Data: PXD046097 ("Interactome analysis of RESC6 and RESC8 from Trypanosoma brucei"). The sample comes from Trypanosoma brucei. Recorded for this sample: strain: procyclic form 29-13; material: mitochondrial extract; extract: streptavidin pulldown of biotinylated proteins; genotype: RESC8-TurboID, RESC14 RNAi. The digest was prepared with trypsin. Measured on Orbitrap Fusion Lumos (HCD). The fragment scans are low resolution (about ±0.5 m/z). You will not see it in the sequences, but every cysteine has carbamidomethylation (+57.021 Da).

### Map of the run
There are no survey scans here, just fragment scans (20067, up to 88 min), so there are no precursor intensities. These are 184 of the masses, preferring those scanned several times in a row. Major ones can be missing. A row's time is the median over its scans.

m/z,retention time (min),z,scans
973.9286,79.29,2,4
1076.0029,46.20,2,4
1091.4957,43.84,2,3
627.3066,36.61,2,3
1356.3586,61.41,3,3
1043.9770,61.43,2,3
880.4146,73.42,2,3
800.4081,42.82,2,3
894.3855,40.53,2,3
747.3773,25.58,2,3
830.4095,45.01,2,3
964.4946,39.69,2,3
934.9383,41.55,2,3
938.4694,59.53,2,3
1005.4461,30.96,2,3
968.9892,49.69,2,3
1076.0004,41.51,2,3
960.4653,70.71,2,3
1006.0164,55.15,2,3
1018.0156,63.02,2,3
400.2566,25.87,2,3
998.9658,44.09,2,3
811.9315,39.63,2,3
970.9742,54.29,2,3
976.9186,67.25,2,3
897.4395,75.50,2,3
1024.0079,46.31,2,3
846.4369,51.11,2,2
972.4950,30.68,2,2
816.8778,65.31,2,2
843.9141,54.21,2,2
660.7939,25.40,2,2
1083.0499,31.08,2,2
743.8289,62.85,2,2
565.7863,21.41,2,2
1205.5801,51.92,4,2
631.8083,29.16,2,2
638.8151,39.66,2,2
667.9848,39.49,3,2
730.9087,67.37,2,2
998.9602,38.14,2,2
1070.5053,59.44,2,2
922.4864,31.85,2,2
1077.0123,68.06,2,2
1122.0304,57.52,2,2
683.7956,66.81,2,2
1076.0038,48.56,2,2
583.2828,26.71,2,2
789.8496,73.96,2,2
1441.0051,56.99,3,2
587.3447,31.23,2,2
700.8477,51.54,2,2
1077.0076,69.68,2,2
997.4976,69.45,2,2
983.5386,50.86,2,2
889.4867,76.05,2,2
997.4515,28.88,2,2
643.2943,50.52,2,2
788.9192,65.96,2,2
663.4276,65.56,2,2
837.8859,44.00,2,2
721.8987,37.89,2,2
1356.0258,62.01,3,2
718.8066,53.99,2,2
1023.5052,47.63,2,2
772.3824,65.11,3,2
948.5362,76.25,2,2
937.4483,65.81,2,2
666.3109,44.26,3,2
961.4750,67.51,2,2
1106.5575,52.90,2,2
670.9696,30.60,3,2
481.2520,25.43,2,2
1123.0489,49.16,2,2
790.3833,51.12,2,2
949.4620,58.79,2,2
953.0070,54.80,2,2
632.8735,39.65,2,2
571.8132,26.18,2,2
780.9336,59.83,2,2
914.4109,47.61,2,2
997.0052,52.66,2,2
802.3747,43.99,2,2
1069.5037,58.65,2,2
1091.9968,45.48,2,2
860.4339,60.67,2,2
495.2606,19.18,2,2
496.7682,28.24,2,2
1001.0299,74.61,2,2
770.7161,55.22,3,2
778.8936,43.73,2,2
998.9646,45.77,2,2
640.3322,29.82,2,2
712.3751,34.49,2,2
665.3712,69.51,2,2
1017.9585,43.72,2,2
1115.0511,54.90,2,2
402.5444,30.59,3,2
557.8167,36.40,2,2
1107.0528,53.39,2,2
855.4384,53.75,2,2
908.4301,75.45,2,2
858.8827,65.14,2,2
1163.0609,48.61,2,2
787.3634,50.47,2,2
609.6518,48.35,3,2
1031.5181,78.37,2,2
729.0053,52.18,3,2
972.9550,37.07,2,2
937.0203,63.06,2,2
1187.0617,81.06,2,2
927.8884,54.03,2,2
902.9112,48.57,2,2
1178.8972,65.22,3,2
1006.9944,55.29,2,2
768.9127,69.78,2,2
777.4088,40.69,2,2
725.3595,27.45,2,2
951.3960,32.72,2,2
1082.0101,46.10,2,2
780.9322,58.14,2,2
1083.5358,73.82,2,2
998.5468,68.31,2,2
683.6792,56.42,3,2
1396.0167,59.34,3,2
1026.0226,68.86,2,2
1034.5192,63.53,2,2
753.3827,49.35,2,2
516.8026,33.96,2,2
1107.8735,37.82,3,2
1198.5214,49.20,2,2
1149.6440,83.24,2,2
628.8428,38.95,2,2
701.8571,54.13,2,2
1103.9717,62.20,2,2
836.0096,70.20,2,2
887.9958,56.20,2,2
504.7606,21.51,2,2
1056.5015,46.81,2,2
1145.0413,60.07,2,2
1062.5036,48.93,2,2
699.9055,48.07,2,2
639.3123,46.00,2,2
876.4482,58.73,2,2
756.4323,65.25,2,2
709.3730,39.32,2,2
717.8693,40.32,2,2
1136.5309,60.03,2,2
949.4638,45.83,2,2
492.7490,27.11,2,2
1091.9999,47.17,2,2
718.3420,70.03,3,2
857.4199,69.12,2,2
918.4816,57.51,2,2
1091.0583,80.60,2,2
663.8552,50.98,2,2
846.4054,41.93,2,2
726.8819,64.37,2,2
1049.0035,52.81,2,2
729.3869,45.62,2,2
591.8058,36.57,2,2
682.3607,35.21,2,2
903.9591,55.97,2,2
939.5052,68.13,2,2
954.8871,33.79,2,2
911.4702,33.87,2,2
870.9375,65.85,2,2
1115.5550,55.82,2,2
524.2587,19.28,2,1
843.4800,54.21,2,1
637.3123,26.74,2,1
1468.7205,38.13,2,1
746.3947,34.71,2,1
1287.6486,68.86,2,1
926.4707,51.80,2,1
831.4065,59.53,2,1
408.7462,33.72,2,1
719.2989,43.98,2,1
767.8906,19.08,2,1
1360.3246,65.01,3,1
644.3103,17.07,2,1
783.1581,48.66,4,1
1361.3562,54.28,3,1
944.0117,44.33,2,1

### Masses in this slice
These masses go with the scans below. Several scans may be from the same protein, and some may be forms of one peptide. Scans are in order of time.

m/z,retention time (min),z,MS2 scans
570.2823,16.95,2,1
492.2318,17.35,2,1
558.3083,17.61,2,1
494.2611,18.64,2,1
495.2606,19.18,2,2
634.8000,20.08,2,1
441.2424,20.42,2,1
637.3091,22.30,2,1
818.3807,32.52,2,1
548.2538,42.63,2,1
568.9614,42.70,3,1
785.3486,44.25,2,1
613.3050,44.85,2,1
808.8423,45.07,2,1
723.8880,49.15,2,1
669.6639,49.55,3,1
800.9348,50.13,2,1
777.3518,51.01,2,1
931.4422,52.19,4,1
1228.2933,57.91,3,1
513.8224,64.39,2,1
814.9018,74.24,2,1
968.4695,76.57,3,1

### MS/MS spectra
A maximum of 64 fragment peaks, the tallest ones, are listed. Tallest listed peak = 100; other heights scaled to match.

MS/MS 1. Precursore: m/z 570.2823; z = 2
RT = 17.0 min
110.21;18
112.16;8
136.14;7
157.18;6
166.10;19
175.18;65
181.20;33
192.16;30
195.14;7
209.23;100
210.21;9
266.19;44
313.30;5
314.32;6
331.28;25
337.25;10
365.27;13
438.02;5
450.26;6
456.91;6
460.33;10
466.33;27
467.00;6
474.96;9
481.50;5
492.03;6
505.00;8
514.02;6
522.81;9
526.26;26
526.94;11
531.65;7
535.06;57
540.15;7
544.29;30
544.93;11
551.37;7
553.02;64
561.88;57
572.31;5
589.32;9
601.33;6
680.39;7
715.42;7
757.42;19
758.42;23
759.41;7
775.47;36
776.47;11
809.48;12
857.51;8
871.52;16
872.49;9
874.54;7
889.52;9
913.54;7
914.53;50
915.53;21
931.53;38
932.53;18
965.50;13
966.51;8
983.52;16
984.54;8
Peak labels: 175.18 = y(1); 331.28 = y(2); 460.33 = y(3); 589.32 = y(4); 775.47 = y(6); 874.54 = y(7); 438.02 = y(7)²⁺; 931.53 = y(8); 466.33 = y(8)²⁺; 535.06 = y(9)²⁺; 209.23 = b(2); 266.19 = b(3); 365.27 = b(4); 551.37 = b(6); 680.39 = b(7); 809.48 = b(8); 965.50 = b(9); 157.18 = y(1)-H2O; 313.30 = y(2)-H2O; 314.32 = y(2)-NH3; 572.31 = y(4)-NH3; 757.42 = y(6)-H2O; 758.42 = y(6)-NH3; 857.51 = y(7)-NH3; 913.54 = y(8)-H2O; 914.53 = y(8)-NH3; 192.16 = b(2)-NH3; 181.20 = a(2); 337.25 = a(4); 110.21 = imm(H); 759.41 = y(6)-NH3 M+1; 776.47 = y(6) M+1; 915.53 = y(8)-NH3 M+1; 932.53 = y(8) M+1; 966.51 = b(9) M+1
Rank 1: AHGVGEEERR - secure, 99%

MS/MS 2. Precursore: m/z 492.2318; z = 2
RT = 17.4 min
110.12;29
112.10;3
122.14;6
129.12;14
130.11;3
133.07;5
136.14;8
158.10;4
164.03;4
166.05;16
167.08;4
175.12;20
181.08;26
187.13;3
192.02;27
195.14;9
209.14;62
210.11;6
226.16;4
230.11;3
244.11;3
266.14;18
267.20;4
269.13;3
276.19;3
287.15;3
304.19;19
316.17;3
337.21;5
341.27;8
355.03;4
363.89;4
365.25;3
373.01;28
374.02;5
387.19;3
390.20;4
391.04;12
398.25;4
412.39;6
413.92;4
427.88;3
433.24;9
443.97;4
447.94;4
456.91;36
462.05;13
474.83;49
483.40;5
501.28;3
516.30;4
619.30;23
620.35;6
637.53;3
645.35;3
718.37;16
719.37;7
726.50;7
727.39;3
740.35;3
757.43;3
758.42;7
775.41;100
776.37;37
Against scan 1, the neutral mass is about 156.10 Da lighter. Shared peaks include scan 1's b(2), b(3), b(4) and y(1). Shifted by that mass: that scan's y(3) to 304.19 (y(2) here), y(4) to 433.24 (y(3) here), y(6) to 619.30 (y(5) here), y(7) to 718.37 (y(6) here), y(8) to 775.41 (y(7) here).
Peak labels: 175.12 = y(1); 304.19 = y(2); 433.24 = y(3); 619.30 = y(5); 718.37 = y(6); 775.41 = y(7); 456.91 = y(8)²⁺; 209.14 = b(2); 266.14 = b(3); 365.25 = b(4); 158.10 = y(1)-NH3; 287.15 = y(2)-NH3; 757.43 = y(7)-H2O; 758.42 = y(7)-NH3; 181.08 = a(2); 337.21 = a(4); 110.12 = imm(H); 620.35 = y(5) M+1; 719.37 = y(6) M+1; 776.37 = y(7) M+1
Rank 1: AHGVGEEER - secure, 99%

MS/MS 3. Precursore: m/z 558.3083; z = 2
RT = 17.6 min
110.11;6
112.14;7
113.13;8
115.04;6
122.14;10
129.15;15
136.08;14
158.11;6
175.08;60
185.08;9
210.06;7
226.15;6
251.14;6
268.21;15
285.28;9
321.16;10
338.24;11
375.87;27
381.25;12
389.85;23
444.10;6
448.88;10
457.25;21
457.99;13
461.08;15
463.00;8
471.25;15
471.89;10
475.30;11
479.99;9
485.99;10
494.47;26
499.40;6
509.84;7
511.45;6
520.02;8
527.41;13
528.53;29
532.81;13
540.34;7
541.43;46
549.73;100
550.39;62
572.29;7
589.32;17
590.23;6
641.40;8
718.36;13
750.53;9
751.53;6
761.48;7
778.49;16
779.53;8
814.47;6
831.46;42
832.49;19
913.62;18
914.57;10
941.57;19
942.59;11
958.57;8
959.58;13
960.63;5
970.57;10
Peak labels: 175.08 = y(1); 338.24 = y(2); 475.30 = y(3); 589.32 = y(4); 718.36 = y(5); 831.46 = y(6); 494.47 = y(7)²⁺; 285.28 = b(2); 527.41 = b(4); 641.40 = b(5); 778.49 = b(6); 941.57 = b(7); 471.25 = b(7)²⁺; 158.11 = y(1)-NH3; 321.16 = y(2)-NH3; 457.25 = y(3)-H2O; 572.29 = y(4)-NH3; 814.47 = y(6)-NH3; 970.57 = y(7)-NH3; 268.21 = b(2)-NH3; 381.25 = b(3)-NH3; 761.48 = b(6)-NH3; 499.40 = a(4); 750.53 = a(6); 549.73 = parent-H2O²⁺; 110.11 = imm(H); 136.08 = imm(Y); 590.23 = y(4) M+1; 779.53 = b(6) M+1; 832.49 = y(6) M+1; 942.59 = b(7) M+1
Rank 1: KRLENHYR - secure, 99%

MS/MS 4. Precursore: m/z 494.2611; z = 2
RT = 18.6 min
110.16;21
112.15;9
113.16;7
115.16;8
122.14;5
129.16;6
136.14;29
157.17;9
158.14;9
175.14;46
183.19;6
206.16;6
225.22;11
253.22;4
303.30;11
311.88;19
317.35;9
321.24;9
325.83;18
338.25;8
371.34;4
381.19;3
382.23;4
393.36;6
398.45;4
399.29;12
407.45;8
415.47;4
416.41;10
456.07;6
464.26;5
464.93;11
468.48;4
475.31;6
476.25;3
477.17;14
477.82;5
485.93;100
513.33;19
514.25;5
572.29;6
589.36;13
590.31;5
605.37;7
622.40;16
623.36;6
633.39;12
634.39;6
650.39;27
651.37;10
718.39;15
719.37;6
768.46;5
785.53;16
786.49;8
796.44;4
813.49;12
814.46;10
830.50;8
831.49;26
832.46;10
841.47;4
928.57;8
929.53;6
Relative to scan 3, the neutral mass is about 128.09 Da lighter. Recurring here: scan 3's y(1), y(2), y(3), y(4), y(5) and y(6). Moved by the same mass: scan 3's b(4) to 399.29 (b(3) here), b(5) to 513.33 (b(4) here), b(6) to 650.39 (b(5) here), b(7) to 813.49 (b(6) here).
Peak labels: 175.14 = y(1); 338.25 = y(2); 475.31 = y(3); 589.36 = y(4); 718.39 = y(5); 831.49 = y(6); 416.41 = y(6)²⁺; 399.29 = b(3); 513.33 = b(4); 650.39 = b(5); 325.83 = b(5)²⁺; 813.49 = b(6); 157.17 = y(1)-H2O; 158.14 = y(1)-NH3; 321.24 = y(2)-NH3; 572.29 = y(4)-NH3; 253.22 = b(2)-NH3; 381.19 = b(3)-H2O; 382.23 = b(3)-NH3; 633.39 = b(5)-NH3; 796.44 = b(6)-NH3; 129.16 = a(1); 371.34 = a(3); 622.40 = a(5); 407.45 = b(6)²⁺ or y(6)-H2O²⁺; 110.16 = imm(H); 136.14 = imm(Y); 514.25 = b(4) M+1; 590.31 = y(4) M+1; 634.39 = b(5)-NH3 M+1; 651.37 = b(5) M+1; 719.37 = y(5) M+1; 832.46 = y(6) M+1
Rank 1: RLENHYR - secure, 99%

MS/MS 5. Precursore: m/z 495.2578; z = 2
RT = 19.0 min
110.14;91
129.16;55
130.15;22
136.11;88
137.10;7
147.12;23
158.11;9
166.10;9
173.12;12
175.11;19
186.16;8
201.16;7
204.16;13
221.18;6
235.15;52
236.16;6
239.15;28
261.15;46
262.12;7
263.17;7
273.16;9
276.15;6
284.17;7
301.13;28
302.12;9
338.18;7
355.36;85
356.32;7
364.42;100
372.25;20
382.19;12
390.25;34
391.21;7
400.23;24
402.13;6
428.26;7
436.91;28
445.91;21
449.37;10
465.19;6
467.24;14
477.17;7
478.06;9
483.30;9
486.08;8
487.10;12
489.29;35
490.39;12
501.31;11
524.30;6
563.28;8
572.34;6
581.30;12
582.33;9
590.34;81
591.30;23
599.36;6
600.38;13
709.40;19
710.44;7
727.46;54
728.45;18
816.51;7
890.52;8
Peak labels: 147.12 = y(1); 204.16 = y(2); 261.15 = y(3); 390.25 = y(4); 489.29 = y(5); 590.34 = y(6); 727.46 = y(7); 364.42 = y(7)²⁺; 890.52 = y(8); 445.91 = y(8)²⁺; 263.17 = b(2); 400.23 = b(3); 501.31 = b(4); 600.38 = b(5); 129.16 = y(1)-H2O; 186.16 = y(2)-H2O; 709.40 = y(7)-H2O; 436.91 = y(8)-H2O²⁺; 382.19 = b(3)-H2O; 483.30 = b(4)-H2O; 235.15 = a(2); 372.25 = a(3); 110.14 = imm(H); 136.11 = imm(Y); 391.21 = y(4) M+1; 490.39 = y(5) M+1; 591.30 = y(6) M+1; 728.45 = y(7) M+1
Rank 1: VYHTVEGGK - secure, 99%

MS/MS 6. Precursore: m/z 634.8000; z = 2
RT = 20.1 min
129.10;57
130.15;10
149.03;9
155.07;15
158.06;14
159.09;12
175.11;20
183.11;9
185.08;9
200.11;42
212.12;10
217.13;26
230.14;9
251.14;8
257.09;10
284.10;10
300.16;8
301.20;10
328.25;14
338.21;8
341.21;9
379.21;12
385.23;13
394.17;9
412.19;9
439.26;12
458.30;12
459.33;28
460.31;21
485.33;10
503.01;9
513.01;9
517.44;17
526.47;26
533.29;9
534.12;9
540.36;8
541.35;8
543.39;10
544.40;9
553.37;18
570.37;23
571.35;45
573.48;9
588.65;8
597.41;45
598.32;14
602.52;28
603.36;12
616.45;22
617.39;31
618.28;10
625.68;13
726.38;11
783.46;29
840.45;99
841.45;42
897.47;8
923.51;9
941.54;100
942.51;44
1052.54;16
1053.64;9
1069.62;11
Peak labels: 175.11 = y(1); 338.21 = y(2); 439.26 = y(3); 540.36 = y(4); 597.41 = y(5); 726.38 = y(6); 783.46 = y(7); 840.45 = y(8); 941.54 = y(9); 1069.62 = y(10); 129.10 = b(2); 200.11 = b(3); 328.25 = b(4); 543.39 = b(7); 923.51 = y(9)-H2O; 1052.54 = y(10)-NH3; 412.19 = b(5)-NH3; 300.16 = a(4); 458.30 = a(6); 598.32 = y(5) M+1; 841.45 = y(8) M+1; 942.51 = y(9) M+1; 1053.64 = y(10)-NH3 M+1
Rank 1: AGAQTGGEGTTYR - secure, 99%

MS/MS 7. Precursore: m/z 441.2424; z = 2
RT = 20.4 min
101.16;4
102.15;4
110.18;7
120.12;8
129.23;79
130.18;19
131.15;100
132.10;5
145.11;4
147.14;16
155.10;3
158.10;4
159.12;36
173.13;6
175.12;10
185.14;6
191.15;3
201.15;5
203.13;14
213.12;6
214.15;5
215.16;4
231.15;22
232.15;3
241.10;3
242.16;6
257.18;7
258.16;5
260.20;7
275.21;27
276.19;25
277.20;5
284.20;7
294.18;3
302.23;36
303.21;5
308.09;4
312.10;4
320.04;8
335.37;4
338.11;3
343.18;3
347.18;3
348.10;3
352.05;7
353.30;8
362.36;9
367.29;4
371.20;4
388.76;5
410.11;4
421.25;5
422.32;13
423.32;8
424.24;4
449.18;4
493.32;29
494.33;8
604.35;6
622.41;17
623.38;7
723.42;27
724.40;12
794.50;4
Peak labels: 147.14 = y(1); 275.21 = y(2); 422.32 = y(3); 493.32 = y(4); 622.41 = y(5); 723.42 = y(6); 362.36 = y(6)²⁺; 794.50 = y(7); 159.12 = b(2); 260.20 = b(3); 129.23 = y(1)-H2O; 604.35 = y(5)-H2O; 242.16 = b(3)-H2O; 371.20 = b(4)-H2O; 131.15 = a(2); 120.12 = imm(F); 494.33 = y(4) M+1; 623.38 = y(5) M+1; 724.40 = y(6) M+1
Rank 1: SATEAFKK - secure, 99%

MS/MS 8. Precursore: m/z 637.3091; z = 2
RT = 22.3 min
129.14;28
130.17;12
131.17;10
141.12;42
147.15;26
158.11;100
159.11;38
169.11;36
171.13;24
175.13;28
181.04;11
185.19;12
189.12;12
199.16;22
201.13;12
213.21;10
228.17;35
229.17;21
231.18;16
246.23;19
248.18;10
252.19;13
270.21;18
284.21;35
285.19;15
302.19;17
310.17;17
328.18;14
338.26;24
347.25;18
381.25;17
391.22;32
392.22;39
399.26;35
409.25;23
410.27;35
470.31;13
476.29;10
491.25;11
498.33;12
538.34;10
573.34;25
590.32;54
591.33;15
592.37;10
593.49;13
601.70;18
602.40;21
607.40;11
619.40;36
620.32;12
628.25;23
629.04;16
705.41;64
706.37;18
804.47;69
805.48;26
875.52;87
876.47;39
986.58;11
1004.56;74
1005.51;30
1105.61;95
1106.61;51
Peak labels: 175.13 = y(1); 246.23 = y(2); 347.25 = y(3); 476.29 = y(4); 590.32 = y(5); 705.41 = y(6); 804.47 = y(7); 875.52 = y(8); 1004.56 = y(9); 1105.61 = y(10); 169.11 = b(2); 270.21 = b(3); 399.26 = b(4); 470.31 = b(5); 228.17 = y(2)-H2O; 573.34 = y(5)-NH3; 986.58 = y(9)-H2O; 252.19 = b(3)-H2O; 381.25 = b(4)-H2O; 141.12 = a(2); 628.25 = parent-H2O²⁺; 591.33 = y(5) M+1; 706.37 = y(6) M+1; 805.48 = y(7) M+1; 876.47 = y(8) M+1; 1005.51 = y(9) M+1; 1106.61 = y(10) M+1
Rank 1: APTEAVDNETAR - secure, 99%

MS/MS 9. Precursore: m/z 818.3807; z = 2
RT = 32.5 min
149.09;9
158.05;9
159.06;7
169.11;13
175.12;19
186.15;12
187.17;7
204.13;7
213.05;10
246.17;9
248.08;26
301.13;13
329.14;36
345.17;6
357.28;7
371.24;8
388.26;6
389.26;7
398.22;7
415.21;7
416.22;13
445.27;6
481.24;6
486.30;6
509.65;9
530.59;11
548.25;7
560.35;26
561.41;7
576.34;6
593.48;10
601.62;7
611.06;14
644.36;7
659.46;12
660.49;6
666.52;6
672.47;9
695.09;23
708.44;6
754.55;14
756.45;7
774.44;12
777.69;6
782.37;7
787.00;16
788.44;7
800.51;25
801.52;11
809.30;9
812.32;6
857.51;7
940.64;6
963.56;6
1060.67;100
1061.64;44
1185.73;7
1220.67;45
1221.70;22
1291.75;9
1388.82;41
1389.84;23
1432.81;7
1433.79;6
Peak labels: no ion series assigned
Rank 1: not identified

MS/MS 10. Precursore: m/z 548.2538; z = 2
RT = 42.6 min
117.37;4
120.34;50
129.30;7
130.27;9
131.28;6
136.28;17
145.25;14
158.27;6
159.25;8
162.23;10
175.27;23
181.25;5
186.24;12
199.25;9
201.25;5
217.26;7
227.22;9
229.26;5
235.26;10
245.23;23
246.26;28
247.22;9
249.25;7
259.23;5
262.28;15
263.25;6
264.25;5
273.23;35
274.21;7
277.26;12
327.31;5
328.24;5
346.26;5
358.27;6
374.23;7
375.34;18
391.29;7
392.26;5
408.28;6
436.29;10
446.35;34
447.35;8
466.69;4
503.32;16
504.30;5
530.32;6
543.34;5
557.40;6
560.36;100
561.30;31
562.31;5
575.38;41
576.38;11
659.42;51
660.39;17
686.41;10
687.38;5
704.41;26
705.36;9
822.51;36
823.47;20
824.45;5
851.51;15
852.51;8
Peak labels: 175.27 = y(1); 262.28 = y(2); 375.34 = y(3); 446.35 = y(4); 575.38 = y(5); 704.41 = y(6); 851.51 = y(7); 392.26 = b(3); 158.27 = y(1)-NH3; 358.27 = y(3)-NH3; 557.40 = y(5)-H2O; 686.41 = y(6)-H2O; 227.22 = b(2)-H2O; 374.23 = b(3)-H2O; 503.32 = b(4)-H2O; 217.26 = a(2); 245.23 = b(2) or y(2)-NH3; 120.34 = imm(F); 447.35 = y(4) M+1; 504.30 = b(4)-H2O M+1; 576.38 = y(5) M+1; 705.36 = y(6) M+1; 852.51 = y(7) M+1
Rank 1: EDFEEALSR - secure, 99%

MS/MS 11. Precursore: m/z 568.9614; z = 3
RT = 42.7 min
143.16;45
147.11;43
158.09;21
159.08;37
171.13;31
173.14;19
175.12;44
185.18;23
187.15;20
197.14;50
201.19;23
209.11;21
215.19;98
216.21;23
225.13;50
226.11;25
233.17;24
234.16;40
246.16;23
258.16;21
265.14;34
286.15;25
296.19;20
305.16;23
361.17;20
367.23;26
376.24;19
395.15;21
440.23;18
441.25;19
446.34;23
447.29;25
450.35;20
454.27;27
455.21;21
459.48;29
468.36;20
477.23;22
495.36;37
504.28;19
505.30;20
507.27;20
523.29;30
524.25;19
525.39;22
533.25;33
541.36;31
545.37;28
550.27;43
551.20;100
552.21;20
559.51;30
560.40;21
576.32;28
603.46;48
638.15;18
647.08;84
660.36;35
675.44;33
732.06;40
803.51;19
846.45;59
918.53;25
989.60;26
Peak labels: 147.11 = y(1); 234.16 = y(2); 305.16 = y(3); 376.24 = y(4); 447.29 = y(5); 576.32 = y(6); 675.44 = y(7); 803.51 = y(8); 918.53 = y(9); 989.60 = y(10); 495.36 = y(10)²⁺; 603.46 = y(12)²⁺; 647.08 = y(13)²⁺; 732.06 = y(15)²⁺; 225.13 = b(2)-H2O; 395.15 = b(4)-H2O; 215.19 = a(2)
Rank 1: ELGLSSEADKVEAAASK - secure, 99%

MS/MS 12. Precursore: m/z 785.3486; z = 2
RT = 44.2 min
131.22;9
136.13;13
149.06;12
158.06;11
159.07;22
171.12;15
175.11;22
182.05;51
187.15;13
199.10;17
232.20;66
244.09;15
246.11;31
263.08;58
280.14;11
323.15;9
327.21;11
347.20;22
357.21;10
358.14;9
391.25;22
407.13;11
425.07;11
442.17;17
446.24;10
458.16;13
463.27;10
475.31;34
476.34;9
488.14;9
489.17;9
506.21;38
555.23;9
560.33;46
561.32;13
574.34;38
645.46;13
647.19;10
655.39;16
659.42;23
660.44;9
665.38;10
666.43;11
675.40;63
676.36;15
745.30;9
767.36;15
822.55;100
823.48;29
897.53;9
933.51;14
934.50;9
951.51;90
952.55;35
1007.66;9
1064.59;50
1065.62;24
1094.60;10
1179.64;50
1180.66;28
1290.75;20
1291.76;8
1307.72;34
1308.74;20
Peak labels: 175.11 = y(1); 232.20 = y(2); 347.20 = y(3); 475.31 = y(4); 574.34 = y(5); 675.40 = y(6); 822.55 = y(7); 951.51 = y(8); 1064.59 = y(9); 1179.64 = y(10); 1307.72 = y(11); 263.08 = b(2); 391.25 = b(3); 506.21 = b(4); 933.51 = y(8)-H2O; 488.14 = b(4)-H2O; 476.34 = y(4) M+1; 676.36 = y(6) M+1; 823.48 = y(7) M+1; 952.55 = y(8) M+1; 1065.62 = y(9) M+1; 1180.66 = y(10) M+1; 1308.74 = y(11) M+1
Rank 1: DM(ox)QDLEFTVQDGR - secure, 99%

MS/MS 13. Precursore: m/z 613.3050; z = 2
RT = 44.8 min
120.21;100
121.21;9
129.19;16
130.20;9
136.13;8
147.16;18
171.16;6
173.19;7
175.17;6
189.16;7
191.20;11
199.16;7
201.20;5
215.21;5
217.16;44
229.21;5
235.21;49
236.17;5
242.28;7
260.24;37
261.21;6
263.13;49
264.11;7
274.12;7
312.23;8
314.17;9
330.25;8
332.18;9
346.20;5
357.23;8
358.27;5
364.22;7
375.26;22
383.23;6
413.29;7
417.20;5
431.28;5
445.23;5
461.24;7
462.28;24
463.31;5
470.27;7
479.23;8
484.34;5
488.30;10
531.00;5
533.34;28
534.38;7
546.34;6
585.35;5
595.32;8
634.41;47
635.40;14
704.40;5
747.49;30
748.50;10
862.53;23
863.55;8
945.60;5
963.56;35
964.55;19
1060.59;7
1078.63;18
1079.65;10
Peak labels: 147.16 = y(1); 260.24 = y(2); 375.26 = y(3); 462.28 = y(4); 533.34 = y(5); 634.41 = y(6); 747.49 = y(7); 862.53 = y(8); 963.56 = y(9); 1078.63 = y(10); 263.13 = b(2); 364.22 = b(3); 479.23 = b(4); 129.19 = y(1)-H2O; 242.28 = y(2)-H2O; 357.23 = y(3)-H2O; 445.23 = y(4)-NH3; 945.60 = y(9)-H2O; 1060.59 = y(10)-H2O; 346.20 = b(3)-H2O; 461.24 = b(4)-H2O; 235.21 = a(2); 463.31 = y(4) M+1; 534.38 = y(5) M+1; 635.40 = y(6) M+1; 748.50 = y(7) M+1; 863.55 = y(8) M+1; 964.55 = y(9) M+1; 1079.65 = y(10) M+1
Rank 1: FDTDLTASDLK - secure, 99%

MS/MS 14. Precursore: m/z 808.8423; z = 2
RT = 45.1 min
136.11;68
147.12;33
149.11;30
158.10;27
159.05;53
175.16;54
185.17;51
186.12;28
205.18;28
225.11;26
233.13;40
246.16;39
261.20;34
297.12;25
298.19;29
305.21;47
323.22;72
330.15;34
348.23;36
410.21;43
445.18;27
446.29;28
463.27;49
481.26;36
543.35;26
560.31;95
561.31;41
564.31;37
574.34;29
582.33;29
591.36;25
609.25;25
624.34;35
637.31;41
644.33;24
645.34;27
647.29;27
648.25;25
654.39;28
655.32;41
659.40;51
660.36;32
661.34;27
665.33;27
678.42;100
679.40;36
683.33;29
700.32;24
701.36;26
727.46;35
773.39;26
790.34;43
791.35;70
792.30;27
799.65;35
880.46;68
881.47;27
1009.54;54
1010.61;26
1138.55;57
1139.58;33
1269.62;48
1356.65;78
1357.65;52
Peak labels: 175.16 = y(1); 678.42 = y(5); 880.46 = y(7); 1009.54 = y(8); 1138.55 = y(9); 1269.62 = y(10); 1356.65 = y(11); 727.46 = y(12)²⁺; 261.20 = b(2); 348.23 = b(3); 158.10 = y(1)-NH3; 330.15 = b(3)-H2O; 790.34 = b(7)-H2O; 233.13 = a(2); 799.65 = parent-H2O²⁺; 679.40 = y(5) M+1; 881.47 = y(7) M+1; 1010.61 = y(8) M+1; 1139.58 = y(9) M+1; 1357.65 = y(11) M+1
Rank 1: YPSMEEAMPENYR - secure, 99%

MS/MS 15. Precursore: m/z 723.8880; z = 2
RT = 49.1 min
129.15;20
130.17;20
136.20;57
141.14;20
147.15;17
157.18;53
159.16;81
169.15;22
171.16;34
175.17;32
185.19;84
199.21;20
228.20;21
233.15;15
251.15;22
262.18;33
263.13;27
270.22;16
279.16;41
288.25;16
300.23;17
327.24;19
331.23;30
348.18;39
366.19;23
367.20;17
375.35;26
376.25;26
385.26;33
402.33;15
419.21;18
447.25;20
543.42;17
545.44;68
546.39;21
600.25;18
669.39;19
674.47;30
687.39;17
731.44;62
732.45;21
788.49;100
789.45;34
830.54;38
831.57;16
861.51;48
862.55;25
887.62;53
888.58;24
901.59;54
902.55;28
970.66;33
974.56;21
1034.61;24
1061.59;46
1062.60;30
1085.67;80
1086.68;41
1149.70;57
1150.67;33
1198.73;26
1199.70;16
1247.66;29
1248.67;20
Peak labels: 175.17 = y(1); 262.18 = y(2); 375.35 = y(3); 545.44 = y(5); 674.47 = y(6); 788.49 = y(7); 887.62 = y(8); 1034.61 = y(9); 1149.70 = y(10); 185.19 = b(2); 270.22 = a(3); 385.26 = a(4); 157.18 = a(2) or y(1)-H2O; 546.39 = y(5) M+1; 789.45 = y(7) M+1; 888.58 = y(8) M+1; 1150.67 = y(10) M+1
Rank 1: IAIDM(ox)VNEGLISR - secure, 99%

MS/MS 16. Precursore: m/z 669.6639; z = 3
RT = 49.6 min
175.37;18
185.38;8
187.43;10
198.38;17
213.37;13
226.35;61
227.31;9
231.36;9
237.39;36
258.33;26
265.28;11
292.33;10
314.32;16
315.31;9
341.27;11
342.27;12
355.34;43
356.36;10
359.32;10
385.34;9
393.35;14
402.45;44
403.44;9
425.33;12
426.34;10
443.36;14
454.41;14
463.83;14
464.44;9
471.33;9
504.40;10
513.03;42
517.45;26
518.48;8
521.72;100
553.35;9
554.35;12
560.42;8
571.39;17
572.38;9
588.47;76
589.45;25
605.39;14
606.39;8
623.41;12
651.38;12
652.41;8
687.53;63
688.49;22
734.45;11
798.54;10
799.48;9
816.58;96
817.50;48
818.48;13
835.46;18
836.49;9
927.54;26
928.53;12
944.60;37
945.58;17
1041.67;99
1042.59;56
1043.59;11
Peak labels: 175.37 = y(1); 402.45 = y(3); 517.45 = y(4); 588.47 = y(5); 687.53 = y(6); 816.58 = y(7); 944.60 = y(8); 1041.67 = y(9); 521.72 = y(9)²⁺; 265.28 = b(2); 393.35 = b(3); 623.41 = b(5); 385.34 = y(3)-NH3; 571.39 = y(5)-NH3; 798.54 = y(7)-H2O; 605.39 = b(5)-H2O; 734.45 = b(6)-H2O; 835.46 = b(7)-H2O; 237.39 = a(2); 403.44 = y(3) M+1; 518.48 = y(4) M+1; 589.45 = y(5) M+1; 688.49 = y(6) M+1; 817.50 = y(7) M+1; 945.58 = y(8) M+1; 1042.59 = y(9) M+1
Rank 1: TYQETETIPQEVADQVR - secure, 99%

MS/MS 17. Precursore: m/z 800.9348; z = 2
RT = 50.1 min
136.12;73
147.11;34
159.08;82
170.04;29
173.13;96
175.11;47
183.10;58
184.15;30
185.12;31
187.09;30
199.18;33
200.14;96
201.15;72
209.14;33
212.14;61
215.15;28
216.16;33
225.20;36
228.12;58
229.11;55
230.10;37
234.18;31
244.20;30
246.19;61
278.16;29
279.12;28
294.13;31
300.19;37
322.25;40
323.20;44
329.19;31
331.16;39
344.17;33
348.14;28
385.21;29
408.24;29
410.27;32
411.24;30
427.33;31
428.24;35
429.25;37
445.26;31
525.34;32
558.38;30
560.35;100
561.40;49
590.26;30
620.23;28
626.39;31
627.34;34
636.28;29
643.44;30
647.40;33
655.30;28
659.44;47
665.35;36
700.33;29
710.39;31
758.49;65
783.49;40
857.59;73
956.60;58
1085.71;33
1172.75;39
Peak labels: 147.11 = y(1); 445.26 = y(4); 558.38 = y(5); 758.49 = y(7); 857.59 = y(8); 956.60 = y(9); 1085.71 = y(10); 1172.75 = y(11); 429.25 = b(4); 427.33 = y(4)-H2O; 183.10 = b(2)-H2O; 627.34 = b(6)-H2O; 173.13 = a(2)
Rank 1: TVNNSEVVAELQGIK - secure, 99%

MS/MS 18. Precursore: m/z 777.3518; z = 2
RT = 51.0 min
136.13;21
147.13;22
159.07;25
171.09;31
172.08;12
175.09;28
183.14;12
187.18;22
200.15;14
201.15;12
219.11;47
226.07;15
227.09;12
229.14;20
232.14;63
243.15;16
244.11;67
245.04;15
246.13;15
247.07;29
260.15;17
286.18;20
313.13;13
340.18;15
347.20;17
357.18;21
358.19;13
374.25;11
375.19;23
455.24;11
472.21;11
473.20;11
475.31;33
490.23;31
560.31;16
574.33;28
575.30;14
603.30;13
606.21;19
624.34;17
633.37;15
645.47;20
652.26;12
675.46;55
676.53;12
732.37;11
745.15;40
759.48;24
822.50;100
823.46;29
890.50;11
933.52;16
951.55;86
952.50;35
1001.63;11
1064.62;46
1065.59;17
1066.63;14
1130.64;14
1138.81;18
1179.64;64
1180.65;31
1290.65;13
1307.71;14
Relative to scan 12, the neutral mass is about 15.99 Da lighter. The peaks in common include scan 12's y(4), y(5), y(6), y(7), y(8), y(9), y(10) and y(11). Moved by the same mass: scan 12's b(2) to 247.07, b(3) to 375.19, b(4) to 490.23.
Peak labels: 175.09 = y(1); 232.14 = y(2); 475.31 = y(4); 574.33 = y(5); 675.46 = y(6); 822.50 = y(7); 951.55 = y(8); 1064.62 = y(9); 1179.64 = y(10); 1307.71 = y(11); 247.07 = b(2); 375.19 = b(3); 490.23 = b(4); 603.30 = b(5); 732.37 = b(6); 933.52 = y(8)-H2O; 1290.65 = y(11)-NH3; 229.14 = b(2)-H2O; 357.18 = b(3)-H2O; 472.21 = b(4)-H2O; 219.11 = a(2); 347.20 = y(3) or a(3); 676.53 = y(6) M+1; 823.46 = y(7) M+1; 952.50 = y(8) M+1; 1065.59 = y(9) M+1; 1180.65 = y(10) M+1
Rank 1: DMQDLEFTVQDGR - secure, 99%

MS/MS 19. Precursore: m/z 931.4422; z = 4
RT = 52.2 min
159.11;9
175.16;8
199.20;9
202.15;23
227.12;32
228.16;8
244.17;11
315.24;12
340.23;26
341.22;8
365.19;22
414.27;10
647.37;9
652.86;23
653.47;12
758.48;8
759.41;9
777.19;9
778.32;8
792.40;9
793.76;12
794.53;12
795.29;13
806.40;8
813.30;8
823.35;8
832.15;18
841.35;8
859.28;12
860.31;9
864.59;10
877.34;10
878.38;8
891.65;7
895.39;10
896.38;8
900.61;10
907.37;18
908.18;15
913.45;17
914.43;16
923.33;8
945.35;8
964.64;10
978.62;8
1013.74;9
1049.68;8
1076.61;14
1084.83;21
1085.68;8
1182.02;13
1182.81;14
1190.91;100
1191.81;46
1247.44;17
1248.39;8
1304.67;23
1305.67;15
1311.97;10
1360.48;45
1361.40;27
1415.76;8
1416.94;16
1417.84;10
Peak labels: 175.16 = y(1); 647.37 = y(5); 978.62 = y(8); 1304.67 = y(11); 652.86 = y(11)²⁺; 864.59 = y(15)²⁺; 1013.74 = y(18)²⁺; 1084.83 = y(20)²⁺; 1190.91 = y(22)²⁺; 1247.44 = y(23)²⁺; 1311.97 = y(24)²⁺; 1360.48 = y(25)²⁺; 907.37 = y(25)³⁺; 1416.94 = y(26)²⁺; 202.15 = b(2); 365.19 = b(3); 792.40 = b(7); 891.65 = b(8); 1305.67 = y(11) M+1
Rank 1: SNYIDQAVLPELPDAAVQAGNHDPNDESDTTNRR - probable, 90%

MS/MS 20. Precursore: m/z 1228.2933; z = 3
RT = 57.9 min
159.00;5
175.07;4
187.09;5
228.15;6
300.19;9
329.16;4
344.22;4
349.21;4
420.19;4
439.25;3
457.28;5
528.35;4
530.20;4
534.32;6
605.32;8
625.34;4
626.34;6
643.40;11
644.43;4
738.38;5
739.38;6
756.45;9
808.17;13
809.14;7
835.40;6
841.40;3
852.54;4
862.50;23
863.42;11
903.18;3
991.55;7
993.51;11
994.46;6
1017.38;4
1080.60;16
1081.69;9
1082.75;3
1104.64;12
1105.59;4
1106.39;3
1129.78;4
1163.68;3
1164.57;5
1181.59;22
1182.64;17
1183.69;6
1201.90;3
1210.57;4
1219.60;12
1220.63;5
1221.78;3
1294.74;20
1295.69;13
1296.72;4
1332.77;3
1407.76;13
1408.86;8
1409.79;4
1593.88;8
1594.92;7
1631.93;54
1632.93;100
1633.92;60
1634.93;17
Peak labels: no ion series assigned
Rank 1: no peptide assigned

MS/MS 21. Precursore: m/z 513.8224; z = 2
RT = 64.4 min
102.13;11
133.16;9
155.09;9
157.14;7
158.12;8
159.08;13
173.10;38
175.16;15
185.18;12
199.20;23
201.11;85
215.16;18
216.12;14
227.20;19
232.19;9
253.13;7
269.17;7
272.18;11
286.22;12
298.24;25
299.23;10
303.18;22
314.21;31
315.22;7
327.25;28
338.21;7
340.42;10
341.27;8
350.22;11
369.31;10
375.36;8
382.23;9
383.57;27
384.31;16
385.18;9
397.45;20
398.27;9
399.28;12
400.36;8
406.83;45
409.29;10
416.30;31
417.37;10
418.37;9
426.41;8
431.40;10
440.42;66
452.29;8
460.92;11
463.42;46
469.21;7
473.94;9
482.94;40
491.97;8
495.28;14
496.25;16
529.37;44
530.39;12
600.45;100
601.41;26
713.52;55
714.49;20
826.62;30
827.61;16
Peak labels: 175.16 = y(1); 232.19 = y(2); 303.18 = y(3); 416.30 = y(4); 529.37 = y(5); 600.45 = y(6); 713.52 = y(7); 826.62 = y(8); 201.11 = b(2); 314.21 = b(3); 157.14 = y(1)-H2O; 158.12 = y(1)-NH3; 215.16 = y(2)-NH3; 409.29 = b(4)-H2O; 173.10 = a(2); 286.22 = a(3) or y(3)-NH3; 399.28 = a(4) or y(4)-NH3; 417.37 = y(4) M+1; 530.39 = y(5) M+1; 601.41 = y(6) M+1; 714.49 = y(7) M+1; 827.61 = y(8) M+1
Rank 1: AELLALLAGR - secure, 99%

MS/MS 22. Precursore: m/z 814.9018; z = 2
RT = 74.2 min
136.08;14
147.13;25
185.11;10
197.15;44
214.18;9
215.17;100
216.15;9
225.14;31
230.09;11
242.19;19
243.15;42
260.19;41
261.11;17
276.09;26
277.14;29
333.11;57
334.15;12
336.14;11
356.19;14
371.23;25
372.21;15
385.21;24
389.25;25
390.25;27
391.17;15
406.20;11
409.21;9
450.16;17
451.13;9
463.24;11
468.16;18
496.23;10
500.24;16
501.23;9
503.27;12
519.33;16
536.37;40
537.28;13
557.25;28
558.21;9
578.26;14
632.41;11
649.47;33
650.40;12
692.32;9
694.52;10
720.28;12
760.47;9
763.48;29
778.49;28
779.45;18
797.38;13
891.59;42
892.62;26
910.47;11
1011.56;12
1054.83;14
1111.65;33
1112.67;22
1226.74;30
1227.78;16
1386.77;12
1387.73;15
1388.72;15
Peak labels: 147.13 = y(1); 260.19 = y(2); 389.25 = y(3); 536.37 = y(4); 649.47 = y(5); 778.49 = y(6); 891.59 = y(7); 1111.65 = y(9); 1226.74 = y(10); 1386.77 = y(11); 243.15 = b(2); 242.19 = y(2)-H2O; 371.23 = y(3)-H2O; 519.33 = y(4)-NH3; 632.41 = y(5)-NH3; 760.47 = y(6)-H2O; 225.14 = b(2)-H2O; 385.21 = b(3)-H2O; 500.24 = b(4)-H2O; 557.25 = b(5)-H2O; 720.28 = b(6)-H2O; 215.17 = a(2); 136.08 = imm(Y); 537.28 = y(4) M+1; 558.21 = b(5)-H2O M+1; 650.40 = y(5) M+1; 779.45 = y(6) M+1; 892.62 = y(7) M+1; 1112.67 = y(9) M+1; 1227.78 = y(10) M+1
Rank 1: ELCDGYLELFELK - secure, 99%

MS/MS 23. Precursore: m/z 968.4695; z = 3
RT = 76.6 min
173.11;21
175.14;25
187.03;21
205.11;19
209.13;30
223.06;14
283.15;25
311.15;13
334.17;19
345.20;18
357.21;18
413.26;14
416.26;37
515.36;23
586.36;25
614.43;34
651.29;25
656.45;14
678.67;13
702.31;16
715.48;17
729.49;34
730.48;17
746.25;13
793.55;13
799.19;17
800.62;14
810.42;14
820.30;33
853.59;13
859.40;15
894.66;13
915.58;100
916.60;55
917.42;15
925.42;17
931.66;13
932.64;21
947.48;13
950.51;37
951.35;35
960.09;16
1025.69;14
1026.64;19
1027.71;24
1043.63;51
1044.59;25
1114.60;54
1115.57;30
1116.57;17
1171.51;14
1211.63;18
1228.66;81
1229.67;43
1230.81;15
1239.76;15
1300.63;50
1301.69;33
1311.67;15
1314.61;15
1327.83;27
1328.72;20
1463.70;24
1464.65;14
Peak labels: 175.14 = y(1); 416.26 = y(4); 515.36 = y(5); 614.43 = y(6); 729.49 = y(7); 915.58 = y(9); 1043.63 = y(10); 1114.60 = y(11); 1228.66 = y(12); 1327.83 = y(13); 820.30 = b(8); 1171.51 = b(11); 1300.63 = b(12); 1463.70 = b(13); 1026.64 = y(10)-NH3; 1211.63 = y(12)-NH3; 793.55 = y(15)-H2O²⁺; 960.09 = y(18)-H2O²⁺; 950.51 = b(9)-NH3; 345.20 = y(3) or a(4); 730.48 = y(7) M+1; 916.60 = y(9) M+1; 1044.59 = y(10) M+1; 1115.57 = y(11) M+1; 1229.67 = y(12) M+1; 1301.69 = b(12) M+1; 1328.72 = y(13) M+1; 1464.65 = b(13) M+1
Rank 1: SPSTGENFFFGEYLVNAQGEDVVAGIR - secure, 99%

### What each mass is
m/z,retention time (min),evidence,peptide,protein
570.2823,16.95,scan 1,AHGVGEEERR,"Pyruvate, phosphate dikinase (Q385E1)"
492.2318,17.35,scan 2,AHGVGEEER,"Pyruvate, phosphate dikinase (Q385E1)"
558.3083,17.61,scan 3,KRLENHYR,"Pyruvate, phosphate dikinase (Q385E1)"
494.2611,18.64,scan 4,RLENHYR,"Pyruvate, phosphate dikinase (Q385E1)"
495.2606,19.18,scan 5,VYHTVEGGK,Uncharacterized protein (Q385E4)
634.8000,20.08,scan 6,AGAQTGGEGTTYR,Uncharacterized protein (Q385B6)
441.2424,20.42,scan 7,SATEAFKK,Uncharacterized protein (Q385E4)
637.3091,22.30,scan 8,APTEAVDNETAR,Nodulin-like domain-containing protein (Q385G4)
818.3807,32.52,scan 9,not assigned,-
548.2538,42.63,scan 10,EDFEEALSR,"Pyruvate, phosphate dikinase (Q385E1)"
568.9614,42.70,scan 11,ELGLSSEADKVEAAASK,Uncharacterized protein (Q385E4)
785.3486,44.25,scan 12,DM(ox)QDLEFTVQDGR,"Pyruvate, phosphate dikinase (Q385E1)"
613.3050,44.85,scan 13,FDTDLTASDLK,"Pyruvate, phosphate dikinase (Q385E1)"
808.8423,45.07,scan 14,YPSMEEAMPENYR,"Pyruvate, phosphate dikinase (Q385E1)"
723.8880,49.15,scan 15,IAIDM(ox)VNEGLISR,"Pyruvate, phosphate dikinase (Q385E1)"
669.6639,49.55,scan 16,TYQETETIPQEVADQVR,"Pyruvate, phosphate dikinase (Q385E1)"
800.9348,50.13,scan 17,TVNNSEVVAELQGIK,Nodulin-like domain-containing protein (Q385G4)
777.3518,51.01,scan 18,DMQDLEFTVQDGR,"Pyruvate, phosphate dikinase (Q385E1)"
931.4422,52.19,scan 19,SNYIDQAVLPELPDAAVQAGNHDPNDESDTTNRR,Uncharacterized protein (Q385B6)
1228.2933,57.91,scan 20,not assigned,-
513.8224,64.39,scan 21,AELLALLAGR,Uncharacterized protein (Q385B6)
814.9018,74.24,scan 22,ELCDGYLELFELK,"Pyruvate, phosphate dikinase (Q385E1)"
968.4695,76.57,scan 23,SPSTGENFFFGEYLVNAQGEDVVAGIR,"Pyruvate, phosphate dikinase (Q385E1)"

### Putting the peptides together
- Scans 1, 2, 3, 4, 10, 12, 13, 14, 15, 16, 18, 22 and 23: 12 peptides of Pyruvate, phosphate dikinase (Tb11.02.4150, Q385E1). These scans cover residues 55-71, 156-164, 173-196, 265-291, 307-316, 319-331, 338-358 and 377-389 of its 913 residues.
- Scans 5, 7 and 11: 3 peptides of Uncharacterized protein (Tb11.02.4120, Q385E4). These scans cover residues 113-120, 216-224 and 244-260 of its 269 residues.
- Scans 6, 19 and 21: 3 peptides of Uncharacterized protein (Tb11.02.4380, Q385B6). These scans cover residues 63-75, 257-266 and 313-346 of its 415 residues.
- Scans 8 and 17: 2 peptides of Nodulin-like domain-containing protein (Tb11.02.3860, Q385G4). These scans cover residues 336-347 and 406-420 of its 643 residues.